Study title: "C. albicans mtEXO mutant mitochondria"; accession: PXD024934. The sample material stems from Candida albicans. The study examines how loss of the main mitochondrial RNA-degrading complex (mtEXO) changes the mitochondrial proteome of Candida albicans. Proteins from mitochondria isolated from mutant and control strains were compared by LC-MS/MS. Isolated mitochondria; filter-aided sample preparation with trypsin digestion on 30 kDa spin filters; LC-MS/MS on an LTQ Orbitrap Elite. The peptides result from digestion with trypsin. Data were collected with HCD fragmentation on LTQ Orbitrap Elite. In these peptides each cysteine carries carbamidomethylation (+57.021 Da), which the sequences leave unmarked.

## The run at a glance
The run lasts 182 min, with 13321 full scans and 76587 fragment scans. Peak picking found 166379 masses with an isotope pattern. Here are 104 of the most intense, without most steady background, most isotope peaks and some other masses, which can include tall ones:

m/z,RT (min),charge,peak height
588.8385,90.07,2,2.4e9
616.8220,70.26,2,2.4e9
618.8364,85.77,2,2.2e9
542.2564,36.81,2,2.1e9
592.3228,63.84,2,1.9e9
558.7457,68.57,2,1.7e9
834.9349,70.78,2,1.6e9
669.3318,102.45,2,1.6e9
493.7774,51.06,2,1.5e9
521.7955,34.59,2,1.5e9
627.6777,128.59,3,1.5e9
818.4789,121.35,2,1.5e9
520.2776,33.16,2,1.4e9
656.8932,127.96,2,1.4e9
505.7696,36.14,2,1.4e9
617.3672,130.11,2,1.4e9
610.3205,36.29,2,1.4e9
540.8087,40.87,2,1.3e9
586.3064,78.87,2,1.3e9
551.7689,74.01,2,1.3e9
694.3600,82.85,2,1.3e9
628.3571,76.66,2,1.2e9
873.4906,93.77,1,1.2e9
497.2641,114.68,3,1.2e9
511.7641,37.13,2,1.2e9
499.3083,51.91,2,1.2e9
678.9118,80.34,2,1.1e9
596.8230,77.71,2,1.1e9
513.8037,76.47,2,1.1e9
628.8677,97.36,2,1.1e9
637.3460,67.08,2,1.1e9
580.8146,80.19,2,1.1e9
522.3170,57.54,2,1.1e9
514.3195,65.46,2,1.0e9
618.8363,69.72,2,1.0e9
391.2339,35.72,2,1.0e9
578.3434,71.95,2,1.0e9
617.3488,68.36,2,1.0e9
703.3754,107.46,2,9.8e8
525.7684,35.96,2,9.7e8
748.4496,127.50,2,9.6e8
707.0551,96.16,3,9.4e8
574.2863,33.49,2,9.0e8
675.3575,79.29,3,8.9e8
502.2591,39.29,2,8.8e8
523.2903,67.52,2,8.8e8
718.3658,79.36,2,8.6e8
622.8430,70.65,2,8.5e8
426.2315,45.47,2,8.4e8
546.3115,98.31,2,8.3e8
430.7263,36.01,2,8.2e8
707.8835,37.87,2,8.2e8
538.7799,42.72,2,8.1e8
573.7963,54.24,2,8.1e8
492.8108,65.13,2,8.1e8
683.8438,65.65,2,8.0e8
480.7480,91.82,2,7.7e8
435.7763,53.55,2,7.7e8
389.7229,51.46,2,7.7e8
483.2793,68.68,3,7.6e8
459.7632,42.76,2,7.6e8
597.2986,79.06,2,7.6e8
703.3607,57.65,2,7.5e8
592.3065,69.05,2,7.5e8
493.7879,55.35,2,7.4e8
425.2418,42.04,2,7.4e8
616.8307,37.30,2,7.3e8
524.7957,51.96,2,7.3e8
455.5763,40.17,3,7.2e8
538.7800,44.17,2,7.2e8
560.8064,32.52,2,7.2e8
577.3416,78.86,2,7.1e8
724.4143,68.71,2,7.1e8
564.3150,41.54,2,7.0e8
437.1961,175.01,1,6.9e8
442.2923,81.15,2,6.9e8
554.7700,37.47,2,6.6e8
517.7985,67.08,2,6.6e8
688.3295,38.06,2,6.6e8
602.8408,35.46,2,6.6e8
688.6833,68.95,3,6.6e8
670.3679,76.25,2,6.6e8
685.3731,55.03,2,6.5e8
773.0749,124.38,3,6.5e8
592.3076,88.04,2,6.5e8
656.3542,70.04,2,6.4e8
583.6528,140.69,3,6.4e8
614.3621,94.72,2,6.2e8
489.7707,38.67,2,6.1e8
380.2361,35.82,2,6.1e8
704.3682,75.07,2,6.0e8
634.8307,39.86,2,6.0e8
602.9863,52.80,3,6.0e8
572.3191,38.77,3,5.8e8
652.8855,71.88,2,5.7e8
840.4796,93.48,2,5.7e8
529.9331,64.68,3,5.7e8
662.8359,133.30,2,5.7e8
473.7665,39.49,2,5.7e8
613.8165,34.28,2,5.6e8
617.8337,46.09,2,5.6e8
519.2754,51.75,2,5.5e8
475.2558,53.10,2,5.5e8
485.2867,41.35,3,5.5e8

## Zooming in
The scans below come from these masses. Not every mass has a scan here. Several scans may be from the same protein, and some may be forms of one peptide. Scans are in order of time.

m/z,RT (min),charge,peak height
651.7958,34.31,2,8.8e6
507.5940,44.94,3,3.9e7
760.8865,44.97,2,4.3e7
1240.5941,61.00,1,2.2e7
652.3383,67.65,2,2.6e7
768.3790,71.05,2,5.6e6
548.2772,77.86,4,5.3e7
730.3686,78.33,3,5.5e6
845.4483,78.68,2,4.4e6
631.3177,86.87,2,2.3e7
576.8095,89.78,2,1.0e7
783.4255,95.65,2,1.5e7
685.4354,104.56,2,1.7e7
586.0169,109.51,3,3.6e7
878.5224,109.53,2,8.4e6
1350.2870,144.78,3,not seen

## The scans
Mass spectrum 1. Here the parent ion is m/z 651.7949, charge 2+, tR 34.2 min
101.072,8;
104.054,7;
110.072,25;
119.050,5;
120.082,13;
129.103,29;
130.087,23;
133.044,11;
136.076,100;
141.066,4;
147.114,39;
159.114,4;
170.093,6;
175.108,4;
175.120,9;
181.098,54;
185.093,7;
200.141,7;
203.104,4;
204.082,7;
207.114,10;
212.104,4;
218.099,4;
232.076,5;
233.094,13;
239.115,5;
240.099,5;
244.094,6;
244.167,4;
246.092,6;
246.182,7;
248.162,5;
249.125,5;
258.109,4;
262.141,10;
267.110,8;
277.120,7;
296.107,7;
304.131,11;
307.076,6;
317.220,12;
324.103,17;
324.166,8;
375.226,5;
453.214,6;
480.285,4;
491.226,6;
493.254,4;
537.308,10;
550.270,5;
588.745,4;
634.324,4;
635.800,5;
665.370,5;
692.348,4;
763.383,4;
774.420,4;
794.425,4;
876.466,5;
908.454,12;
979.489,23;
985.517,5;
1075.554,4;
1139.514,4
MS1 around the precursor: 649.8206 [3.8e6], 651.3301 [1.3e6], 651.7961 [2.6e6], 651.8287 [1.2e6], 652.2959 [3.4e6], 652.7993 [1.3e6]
Best candidate: YCANEQGYAVK - secure, 99%
Peak labels: 101.072 imm Q, 129.103 y1-H2O, 130.087 y1-NH3, 133.044 imm C(cam), 136.076 imm Y, 147.114 y1, 246.182 y2, 296.107 a2, 317.220 y3, 324.103 b2, 480.285 y4, 537.308 y5, 665.370 y6, 908.454 y8, 979.489 y9, 1139.514 y10

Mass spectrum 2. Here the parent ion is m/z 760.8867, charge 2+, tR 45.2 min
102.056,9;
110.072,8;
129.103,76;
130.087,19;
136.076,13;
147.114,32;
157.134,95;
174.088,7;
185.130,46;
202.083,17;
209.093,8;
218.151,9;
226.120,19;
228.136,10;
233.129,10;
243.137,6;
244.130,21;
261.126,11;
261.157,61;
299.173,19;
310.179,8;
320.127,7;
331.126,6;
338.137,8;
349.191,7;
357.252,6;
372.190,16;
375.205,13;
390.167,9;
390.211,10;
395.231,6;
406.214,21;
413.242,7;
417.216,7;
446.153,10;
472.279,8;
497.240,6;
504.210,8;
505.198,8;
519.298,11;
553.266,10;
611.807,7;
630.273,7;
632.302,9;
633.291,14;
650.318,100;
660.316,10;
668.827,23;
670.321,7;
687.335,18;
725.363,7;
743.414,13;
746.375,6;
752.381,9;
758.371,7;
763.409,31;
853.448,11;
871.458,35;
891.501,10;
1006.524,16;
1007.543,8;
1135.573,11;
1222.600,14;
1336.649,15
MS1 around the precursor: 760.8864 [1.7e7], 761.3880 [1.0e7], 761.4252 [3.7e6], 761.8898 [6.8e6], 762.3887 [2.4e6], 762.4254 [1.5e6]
Best candidate: ALNSEDKLPYENK - secure, 99%
Peak labels: 102.056 imm E, 129.103 y1-H2O, 130.087 y1-NH3, 136.076 imm Y, 147.114 y1, 157.134 a2, 174.088 int. NS-CO, 185.130 b2, 202.083 int. NS, 228.136 int. LN, 233.129 int. PY-CO, 244.130 y2-NH3, 261.126 int. PY, 261.157 y2, 299.173 b3, 331.126 int. NSE, 372.190 y3-H2O, 390.167 int. PYE, 446.153 int. NSED, 497.240 b5-H2O, 504.210 int. PYEN, 553.266 y4, 611.807 y10++, 630.273 b6, 632.302 y5-H2O, 633.291 y5-NH3, 650.318 y5, 660.316 y11-NH3++, 668.827 y11++, 725.363 y12++, 746.375 y6-NH3, 752.381 precursor-NH3++, 758.371 b7, 763.409 y6, 853.448 b8-H2O, 871.458 b8, 891.501 y7, 1006.524 y8, 1135.573 y9, 1222.600 y10, 1336.649 y11

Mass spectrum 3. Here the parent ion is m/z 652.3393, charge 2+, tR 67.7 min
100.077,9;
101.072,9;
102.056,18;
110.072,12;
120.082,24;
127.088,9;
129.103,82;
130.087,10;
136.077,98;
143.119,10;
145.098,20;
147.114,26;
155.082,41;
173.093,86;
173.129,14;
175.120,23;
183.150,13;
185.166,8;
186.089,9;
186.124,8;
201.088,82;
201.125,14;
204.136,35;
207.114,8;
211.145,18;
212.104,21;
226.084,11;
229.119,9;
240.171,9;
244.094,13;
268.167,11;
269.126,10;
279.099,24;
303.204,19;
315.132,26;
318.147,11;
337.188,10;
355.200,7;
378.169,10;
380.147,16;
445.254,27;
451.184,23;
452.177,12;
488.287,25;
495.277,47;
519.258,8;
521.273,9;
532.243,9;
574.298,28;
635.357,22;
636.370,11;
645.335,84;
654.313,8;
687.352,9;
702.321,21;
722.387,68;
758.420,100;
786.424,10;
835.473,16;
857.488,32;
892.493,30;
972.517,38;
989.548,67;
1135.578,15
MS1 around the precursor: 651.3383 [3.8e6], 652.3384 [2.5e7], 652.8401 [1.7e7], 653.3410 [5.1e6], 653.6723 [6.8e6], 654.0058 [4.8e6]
Best candidate: AENPGISFGQVGK - secure, 99%
Peak labels: 101.072 imm Q, 102.056 imm E, 120.082 imm F, 129.103 y1-H2O, 130.087 y1-NH3, 147.114 y1, 173.093 a2, 186.124 y2-H2O, 201.088 b2, 204.136 y2, 268.167 int. PGI, 269.126 int. NPG, 303.204 y3, 315.132 b3, 355.200 int. PGIS, 452.177 b5-NH3, 488.287 y5, 495.277 y10++, 635.357 y6, 722.387 y7, 835.473 y8, 892.493 y9, 972.517 y10-NH3, 989.548 y10

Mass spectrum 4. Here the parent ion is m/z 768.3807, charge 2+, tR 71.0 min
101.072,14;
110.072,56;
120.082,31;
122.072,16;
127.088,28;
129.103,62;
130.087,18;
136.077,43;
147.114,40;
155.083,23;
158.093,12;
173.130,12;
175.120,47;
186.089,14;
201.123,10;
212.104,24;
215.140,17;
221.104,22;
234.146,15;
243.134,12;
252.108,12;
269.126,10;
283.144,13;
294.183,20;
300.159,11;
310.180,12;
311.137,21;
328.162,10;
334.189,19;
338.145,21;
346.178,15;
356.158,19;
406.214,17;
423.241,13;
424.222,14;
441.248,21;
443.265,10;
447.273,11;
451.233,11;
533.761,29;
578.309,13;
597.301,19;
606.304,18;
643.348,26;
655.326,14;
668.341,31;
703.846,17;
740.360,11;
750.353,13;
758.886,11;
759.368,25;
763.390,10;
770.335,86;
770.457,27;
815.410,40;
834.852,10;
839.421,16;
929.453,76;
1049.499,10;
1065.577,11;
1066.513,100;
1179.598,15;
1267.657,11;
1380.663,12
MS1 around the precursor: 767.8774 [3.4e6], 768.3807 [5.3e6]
Best candidate: GPNSLHNFASSFTR at M+1 - secure, 99%
Peak labels: 110.072 imm H, 120.082 imm F, 127.088 a2, 155.083 b2, 158.093 y1-NH3, 173.130 int. SL-CO, 175.120 y1, 201.123 int. SL, 212.104 int. PN, 269.126 b3, 328.162 a4, 338.145 b4-H2O, 356.158 b4, 406.214 y3-NH3, 423.241 y3, 451.233 b5-H2O, 533.761 y9++, 578.309 a6, 597.301 y5, 606.304 b6, 668.341 y6, 759.368 precursor-NH3++, 815.410 y7, 929.453 y8, 1066.513 y9, 1179.598 y10, 1380.663 y12

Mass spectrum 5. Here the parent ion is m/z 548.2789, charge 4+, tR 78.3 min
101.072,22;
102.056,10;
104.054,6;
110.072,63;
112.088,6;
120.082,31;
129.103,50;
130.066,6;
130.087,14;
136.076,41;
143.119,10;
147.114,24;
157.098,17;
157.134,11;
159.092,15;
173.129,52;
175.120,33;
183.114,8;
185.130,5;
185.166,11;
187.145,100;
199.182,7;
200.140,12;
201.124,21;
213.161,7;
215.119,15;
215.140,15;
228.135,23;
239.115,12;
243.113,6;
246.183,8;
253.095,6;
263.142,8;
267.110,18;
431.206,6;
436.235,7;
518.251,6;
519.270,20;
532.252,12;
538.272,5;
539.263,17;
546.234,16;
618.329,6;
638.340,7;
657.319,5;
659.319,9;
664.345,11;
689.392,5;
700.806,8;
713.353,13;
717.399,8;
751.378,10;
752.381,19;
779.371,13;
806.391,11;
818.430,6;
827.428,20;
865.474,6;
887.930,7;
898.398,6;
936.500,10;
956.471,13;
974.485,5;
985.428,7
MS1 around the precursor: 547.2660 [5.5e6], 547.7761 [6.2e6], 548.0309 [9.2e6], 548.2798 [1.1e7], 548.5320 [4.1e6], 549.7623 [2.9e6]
Best candidate: TLSLYWHDAKEDENIQVK at M+1 - probable, 90%
Peak labels: 101.072 imm Q, 102.056 imm E, 110.072 imm H, 129.103 y1-H2O, 130.087 y1-NH3, 136.076 imm Y, 147.114 y1, 159.092 imm W, 187.145 a2, 215.140 b2, 246.183 y2, 713.353 y12++, 806.391 y13++, 827.428 y7-H2O, 887.930 y14++, 956.471 y8-H2O, 974.485 y8

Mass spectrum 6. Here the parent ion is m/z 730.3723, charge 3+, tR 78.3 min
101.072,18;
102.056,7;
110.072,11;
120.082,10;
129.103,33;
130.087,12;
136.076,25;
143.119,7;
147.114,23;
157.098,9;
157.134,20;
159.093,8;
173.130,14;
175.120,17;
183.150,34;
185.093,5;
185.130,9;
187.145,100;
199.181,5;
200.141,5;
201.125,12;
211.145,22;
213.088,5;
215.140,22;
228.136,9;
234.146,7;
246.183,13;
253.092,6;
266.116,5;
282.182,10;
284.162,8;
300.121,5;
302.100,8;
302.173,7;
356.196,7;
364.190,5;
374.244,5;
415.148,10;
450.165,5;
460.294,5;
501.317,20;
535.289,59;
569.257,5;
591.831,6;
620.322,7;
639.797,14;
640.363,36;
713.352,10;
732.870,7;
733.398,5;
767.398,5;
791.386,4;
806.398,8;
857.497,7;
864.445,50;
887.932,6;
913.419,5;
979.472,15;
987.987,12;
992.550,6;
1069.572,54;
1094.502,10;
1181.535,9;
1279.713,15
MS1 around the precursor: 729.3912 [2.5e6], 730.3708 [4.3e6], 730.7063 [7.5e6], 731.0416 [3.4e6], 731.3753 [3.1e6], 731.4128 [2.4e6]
Best candidate: TLSLYWHDAKEDENIQVK - probable, 90%
Peak labels: 101.072 imm Q, 102.056 imm E, 110.072 imm H, 129.103 y1-H2O, 130.087 y1-NH3, 136.076 imm Y, 147.114 y1, 159.093 imm W, 187.145 a2, 215.140 b2, 246.183 y2, 284.162 b3-H2O, 302.173 b3, 356.196 int. NIQ, 364.190 int. SLY, 374.244 y3, 713.352 y12++, 806.398 y13++, 887.932 y14++, 979.472 y16-NH3++, 987.987 y16++

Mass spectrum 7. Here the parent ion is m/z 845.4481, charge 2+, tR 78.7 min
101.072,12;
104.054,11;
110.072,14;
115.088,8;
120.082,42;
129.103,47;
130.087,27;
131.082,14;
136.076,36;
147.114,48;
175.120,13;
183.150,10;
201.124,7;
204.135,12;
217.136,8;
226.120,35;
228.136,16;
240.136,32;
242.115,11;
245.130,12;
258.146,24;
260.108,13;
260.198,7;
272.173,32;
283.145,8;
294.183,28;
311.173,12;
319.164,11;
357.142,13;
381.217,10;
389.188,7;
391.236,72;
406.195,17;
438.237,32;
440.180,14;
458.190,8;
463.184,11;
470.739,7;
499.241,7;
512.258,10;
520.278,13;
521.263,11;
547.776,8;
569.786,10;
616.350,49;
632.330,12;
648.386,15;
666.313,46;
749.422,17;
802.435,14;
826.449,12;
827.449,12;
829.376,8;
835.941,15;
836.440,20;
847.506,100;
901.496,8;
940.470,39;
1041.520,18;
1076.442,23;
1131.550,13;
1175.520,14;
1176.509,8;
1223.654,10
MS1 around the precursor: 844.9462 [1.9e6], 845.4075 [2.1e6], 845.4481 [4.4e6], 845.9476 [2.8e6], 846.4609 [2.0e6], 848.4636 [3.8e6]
Best candidate: RPSHSFLDTPIGSFK at M+1 - secure, 99%
Peak labels: 110.072 imm H, 120.082 imm F, 129.103 y1-H2O, 130.087 y1-NH3, 147.114 y1, 240.136 int. IGS-H2O, 258.146 int. IGS, 294.183 y2, 381.217 y3, 438.237 y4, 470.739 b8++, 512.258 b9-H2O++, 521.263 b9++, 569.786 b10++, 749.422 y7, 835.941 precursor-H2O++, 836.440 precursor-NH3++, 940.470 b8, 1041.520 b9

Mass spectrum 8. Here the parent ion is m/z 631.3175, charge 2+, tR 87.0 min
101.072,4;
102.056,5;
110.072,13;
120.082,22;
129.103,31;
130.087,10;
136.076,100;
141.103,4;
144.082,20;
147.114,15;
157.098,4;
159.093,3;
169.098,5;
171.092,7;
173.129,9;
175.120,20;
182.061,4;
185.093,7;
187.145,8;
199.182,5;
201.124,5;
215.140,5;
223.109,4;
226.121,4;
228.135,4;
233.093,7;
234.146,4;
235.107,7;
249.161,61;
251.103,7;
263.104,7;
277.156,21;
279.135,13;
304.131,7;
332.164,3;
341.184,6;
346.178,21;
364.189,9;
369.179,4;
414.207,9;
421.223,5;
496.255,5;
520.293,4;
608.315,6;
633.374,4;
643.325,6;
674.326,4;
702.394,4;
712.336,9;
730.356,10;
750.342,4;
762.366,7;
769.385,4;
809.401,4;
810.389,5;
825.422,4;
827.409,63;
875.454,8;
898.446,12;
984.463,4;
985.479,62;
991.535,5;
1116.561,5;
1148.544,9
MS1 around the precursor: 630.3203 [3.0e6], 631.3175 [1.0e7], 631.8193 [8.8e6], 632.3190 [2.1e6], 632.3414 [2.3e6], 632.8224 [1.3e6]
Best candidate: IYSAPSFSSFR - secure, 99%
Peak labels: 120.082 imm F, 136.076 imm Y, 141.103 int. AP-CO, 157.098 int. PS-CO, 169.098 int. AP, 175.120 y1, 185.093 int. PS, 223.109 int. YS-CO, 233.093 int. YS-H2O, 235.107 int. SF, 249.161 a2, 251.103 int. YS, 277.156 b2, 332.164 int. PSF, 346.178 b3-H2O, 364.189 b3, 414.207 y7++, 496.255 y4, 643.325 y5, 730.356 y6, 809.401 y7-H2O, 810.389 y7-NH3, 827.409 y7, 898.446 y8, 985.479 y9, 1148.544 y10

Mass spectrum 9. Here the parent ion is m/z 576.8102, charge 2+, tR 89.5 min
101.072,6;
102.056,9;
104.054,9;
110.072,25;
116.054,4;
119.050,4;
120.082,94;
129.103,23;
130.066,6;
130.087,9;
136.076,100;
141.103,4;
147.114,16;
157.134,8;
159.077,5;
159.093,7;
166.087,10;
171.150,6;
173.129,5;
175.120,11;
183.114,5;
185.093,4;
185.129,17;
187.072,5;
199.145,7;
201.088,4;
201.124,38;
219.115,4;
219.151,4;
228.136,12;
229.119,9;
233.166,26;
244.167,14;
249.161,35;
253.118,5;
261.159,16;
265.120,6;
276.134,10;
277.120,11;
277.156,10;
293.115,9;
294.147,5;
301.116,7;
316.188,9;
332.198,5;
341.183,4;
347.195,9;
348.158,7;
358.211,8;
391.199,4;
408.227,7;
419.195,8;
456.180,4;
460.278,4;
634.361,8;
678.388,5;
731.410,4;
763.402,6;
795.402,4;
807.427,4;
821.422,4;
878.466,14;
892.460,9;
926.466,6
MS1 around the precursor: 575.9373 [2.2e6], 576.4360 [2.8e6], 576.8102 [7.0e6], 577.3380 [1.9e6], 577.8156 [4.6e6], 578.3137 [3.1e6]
Best candidate: LFANDALFNK - secure, 99%
Peak labels: 120.082 imm F, 129.103 y1-H2O, 130.087 y1-NH3, 147.114 y1, 233.166 a2, 261.159 b2, 301.116 int. AND, 332.198 b3, 391.199 y3-NH3, 408.227 y3, 821.422 y7, 892.460 b8

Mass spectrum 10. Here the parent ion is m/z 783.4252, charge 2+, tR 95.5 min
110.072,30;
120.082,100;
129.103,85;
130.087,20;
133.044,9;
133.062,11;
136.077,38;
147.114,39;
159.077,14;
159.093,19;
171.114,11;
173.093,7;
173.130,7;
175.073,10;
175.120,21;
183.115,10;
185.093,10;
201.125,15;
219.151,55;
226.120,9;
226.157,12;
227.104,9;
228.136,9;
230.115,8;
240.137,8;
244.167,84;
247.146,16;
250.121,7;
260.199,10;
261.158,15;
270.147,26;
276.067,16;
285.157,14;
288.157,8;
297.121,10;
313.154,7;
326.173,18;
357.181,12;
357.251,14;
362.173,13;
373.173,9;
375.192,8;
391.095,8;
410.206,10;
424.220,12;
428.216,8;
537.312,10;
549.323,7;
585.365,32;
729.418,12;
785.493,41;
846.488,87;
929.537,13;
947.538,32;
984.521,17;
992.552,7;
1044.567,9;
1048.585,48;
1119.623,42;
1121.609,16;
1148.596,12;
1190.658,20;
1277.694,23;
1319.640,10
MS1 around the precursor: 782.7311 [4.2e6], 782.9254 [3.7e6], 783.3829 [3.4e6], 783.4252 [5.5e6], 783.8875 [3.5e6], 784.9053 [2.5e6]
Best candidate: SSISAATTPSIFQVR at M+1 - secure, 99%
Peak labels: 120.082 imm F, 175.073 b2, 175.120 y1, 230.115 int. SAA, 270.147 b3-H2O, 288.157 b3, 357.181 b4-H2O, 375.192 b4, 428.216 b5-H2O, 549.323 y4, 846.488 y7, 947.538 y8, 1048.585 y9, 1119.623 y10, 1190.658 y11, 1277.694 y12

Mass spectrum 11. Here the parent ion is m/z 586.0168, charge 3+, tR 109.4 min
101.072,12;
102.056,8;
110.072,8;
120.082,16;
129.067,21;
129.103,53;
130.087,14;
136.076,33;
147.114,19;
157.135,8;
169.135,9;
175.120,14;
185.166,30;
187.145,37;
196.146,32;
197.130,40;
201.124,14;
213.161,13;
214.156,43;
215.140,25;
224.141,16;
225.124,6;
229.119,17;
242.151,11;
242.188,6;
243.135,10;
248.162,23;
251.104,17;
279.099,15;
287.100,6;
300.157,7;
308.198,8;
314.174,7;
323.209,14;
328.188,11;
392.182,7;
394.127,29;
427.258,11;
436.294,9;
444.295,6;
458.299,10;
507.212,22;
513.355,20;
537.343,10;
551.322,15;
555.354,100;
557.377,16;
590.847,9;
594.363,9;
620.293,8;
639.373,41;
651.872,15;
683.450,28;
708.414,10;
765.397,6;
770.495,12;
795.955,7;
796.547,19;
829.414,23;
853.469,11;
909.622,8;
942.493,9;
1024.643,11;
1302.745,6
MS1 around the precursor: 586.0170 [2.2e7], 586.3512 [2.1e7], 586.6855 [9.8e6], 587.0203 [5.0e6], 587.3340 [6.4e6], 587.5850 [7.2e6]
Best candidate: QIVIDYDIIKPPITK - secure, 99%
Peak labels: 101.072 a1, 129.103 y1-H2O, 130.087 y1-NH3, 136.076 imm Y, 147.114 y1, 185.166 int. IV-CO, 187.145 int. IT-CO, 197.130 int. IT-H2O, 201.124 int. ID-CO, 213.161 int. IV, 214.156 a2, 215.140 int. IT, 224.141 b2-H2O, 225.124 b2-NH3, 229.119 int. ID, 242.151 b2, 242.188 int. IK, 248.162 y2, 251.104 int. DY-CO, 279.099 int. DY, 308.198 int. PPI, 323.209 b3-H2O, 328.188 int. VID, 392.182 int. IDY, 394.127 int. DYD, 436.294 b4-H2O, 458.299 y4, 507.212 int. IDYD, 537.343 y5-H2O, 551.322 b5-H2O, 555.354 y5, 594.363 y10++, 651.872 y11++, 683.450 y6, 708.414 y12++, 829.414 b7-H2O, 909.622 y8, 942.493 b8-H2O, 1024.643 y9, 1302.745 y11

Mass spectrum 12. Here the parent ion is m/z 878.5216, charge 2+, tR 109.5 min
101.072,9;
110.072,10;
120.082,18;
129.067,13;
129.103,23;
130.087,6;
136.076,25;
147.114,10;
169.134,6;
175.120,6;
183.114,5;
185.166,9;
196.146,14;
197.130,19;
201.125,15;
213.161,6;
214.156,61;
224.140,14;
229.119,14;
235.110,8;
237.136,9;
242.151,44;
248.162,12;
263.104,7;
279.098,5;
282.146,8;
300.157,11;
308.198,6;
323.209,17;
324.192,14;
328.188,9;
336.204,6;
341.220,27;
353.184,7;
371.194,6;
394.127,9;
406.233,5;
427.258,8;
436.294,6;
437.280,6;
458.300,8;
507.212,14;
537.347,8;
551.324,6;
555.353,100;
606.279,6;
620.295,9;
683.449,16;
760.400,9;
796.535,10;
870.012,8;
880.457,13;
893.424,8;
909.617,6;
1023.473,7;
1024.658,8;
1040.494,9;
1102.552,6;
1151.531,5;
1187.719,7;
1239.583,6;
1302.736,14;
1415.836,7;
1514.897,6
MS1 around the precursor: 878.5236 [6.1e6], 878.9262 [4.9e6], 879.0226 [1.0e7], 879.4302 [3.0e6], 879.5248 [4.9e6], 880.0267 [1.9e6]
Same neutral mass as scan 11, at another charge and at about the same time. Recurring here: scan 11's b2, y1, y2, y4, y5, y6, y8 and y11.
Best candidate: QIVIDYDIIKPPITK - secure, 99%
Peak labels: 101.072 a1, 129.103 y1-H2O, 130.087 y1-NH3, 136.076 imm Y, 147.114 y1, 185.166 int. IV-CO, 201.125 int. ID-CO, 213.161 int. IV, 214.156 a2, 224.140 b2-H2O, 229.119 int. ID, 242.151 b2, 248.162 y2, 279.098 int. DY, 308.198 int. PPI, 323.209 b3-H2O, 324.192 b3-NH3, 328.188 int. VID, 341.220 b3, 394.127 int. DYD, 436.294 b4-H2O, 437.280 b4-NH3, 458.300 y4, 507.212 int. IDYD, 537.347 y5-H2O, 551.324 b5-H2O, 555.353 y5, 683.449 y6, 796.535 y7, 870.012 precursor-NH3++, 909.617 y8, 1187.719 y10, 1302.736 y11, 1415.836 y12, 1514.897 y13

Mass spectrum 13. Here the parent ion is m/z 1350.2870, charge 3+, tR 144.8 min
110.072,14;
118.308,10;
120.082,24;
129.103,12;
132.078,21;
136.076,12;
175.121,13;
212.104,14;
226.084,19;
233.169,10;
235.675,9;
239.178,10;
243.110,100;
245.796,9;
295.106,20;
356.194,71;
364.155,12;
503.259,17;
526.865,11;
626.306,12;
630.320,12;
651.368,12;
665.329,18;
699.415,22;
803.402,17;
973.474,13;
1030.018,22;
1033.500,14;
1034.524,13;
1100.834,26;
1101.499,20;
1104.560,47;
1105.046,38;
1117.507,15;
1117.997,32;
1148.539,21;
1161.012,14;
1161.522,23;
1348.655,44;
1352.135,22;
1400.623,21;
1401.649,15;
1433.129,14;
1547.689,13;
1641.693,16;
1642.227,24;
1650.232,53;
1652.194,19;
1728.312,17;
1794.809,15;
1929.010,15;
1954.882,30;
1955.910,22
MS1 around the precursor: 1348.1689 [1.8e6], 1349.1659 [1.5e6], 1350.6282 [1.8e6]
Best candidate: NQLFMN[Deamidated]PPNQLDQSVSPNNDVFFHDDVMNALNESR at M+1 - uncertain, 50% or NQLFMNPPNQLDQSVSPNNDVFFHDDVMNALNESR at M+2 - outside chance, 20% or NQLFMNPPN[Deamidated]QLDQSVSPNNDVFFHDDVMNALNESR at M+1 - outside chance, 5% or NQLFMNPPNQLDQSVSPNN[Deamidated]DVFFHDDVMNALNESR at M+1 - outside chance, 5%
Either deamidation, or the instrument picked a heavier isotope.
Peak labels (top candidate): 110.072 imm H, 120.082 imm F, 175.121 y1, 226.084 b2-NH3, 243.110 b2, 356.194 b3, 503.259 b4, 665.329 int. PPNQLD, 803.402 y7, 1033.500 y9, 1117.507 y19++, 1148.539 y10, 1161.012 y20++, 1161.522 y20++ 13C, 1400.623 y12, 1547.689 y13, 1650.232 y29++

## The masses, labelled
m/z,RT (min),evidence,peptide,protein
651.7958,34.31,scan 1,YCANEQGYAVK,DUF2470 domain-containing protein (Q59PT7)
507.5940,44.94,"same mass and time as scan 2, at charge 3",ALNSEDKLPYENK,NHP6
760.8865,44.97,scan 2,ALNSEDKLPYENK,NHP6
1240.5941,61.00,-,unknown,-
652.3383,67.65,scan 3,AENPGISFGQVGK,NHP6
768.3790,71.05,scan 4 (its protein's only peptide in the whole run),GPNSLHNFASSFTR at M+1,Amino acid transporter transmembrane domain-containing protein (A0A1D8PQK4) (rests on one peptide)
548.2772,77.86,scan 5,TLSLYWHDAKEDENIQVK at M+1,DUF2470 domain-containing protein (Q59PT7)
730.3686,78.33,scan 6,TLSLYWHDAKEDENIQVK,DUF2470 domain-containing protein (Q59PT7)
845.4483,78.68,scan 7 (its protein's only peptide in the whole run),RPSHSFLDTPIGSFK at M+1,Amino acid transporter transmembrane domain-containing protein (A0A1D8PQK4) (rests on one peptide)
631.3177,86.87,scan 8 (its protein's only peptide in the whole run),IYSAPSFSSFR,Amino acid transporter transmembrane domain-containing protein (A0A1D8PQK4) (rests on one peptide)
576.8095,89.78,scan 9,LFANDALFNK,DUF2470 domain-containing protein (Q59PT7)
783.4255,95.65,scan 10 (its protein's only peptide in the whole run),SSISAATTPSIFQVR at M+1,Amino acid transporter transmembrane domain-containing protein (A0A1D8PQK4) (rests on one peptide)
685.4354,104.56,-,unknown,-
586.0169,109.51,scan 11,QIVIDYDIIKPPITK,DUF2470 domain-containing protein (Q59PT7)
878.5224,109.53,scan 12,QIVIDYDIIKPPITK,DUF2470 domain-containing protein (Q59PT7)
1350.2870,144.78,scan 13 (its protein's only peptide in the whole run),NQLFMN[Deamidated]PPNQLDQSVSPNNDVFFHDDVMNALNESR at M+1 (uncertain),"Amino acid transporter transmembrane domain-containing protein (A0A1D8PQK4), if the peptide is right (rests on one peptide)"

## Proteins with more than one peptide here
- Scans 1, 5, 6, 9, 11 and 12: 4 peptides of DUF2470 domain-containing protein (CAALFM_CR05860WA, Q59PT7). These scans cover residues 49-81, 96-106 and 141-150 of its 226 residues.
- Scans 2 and 3: 2 peptides of Non-histone chromosomal protein 6 (NHP6, Q9UVL1). These scans cover residues 39-51 and 59-71 of its 92 residues.
- Scans 4, 7, 8 and 10: 4 peptides of Amino acid transporter transmembrane domain-containing protein (CAALFM_C700230WA, A0A1D8PQK4). These scans cover residues 14-42 and 151-176 of its 588 residues. Scan 13 may belong here too.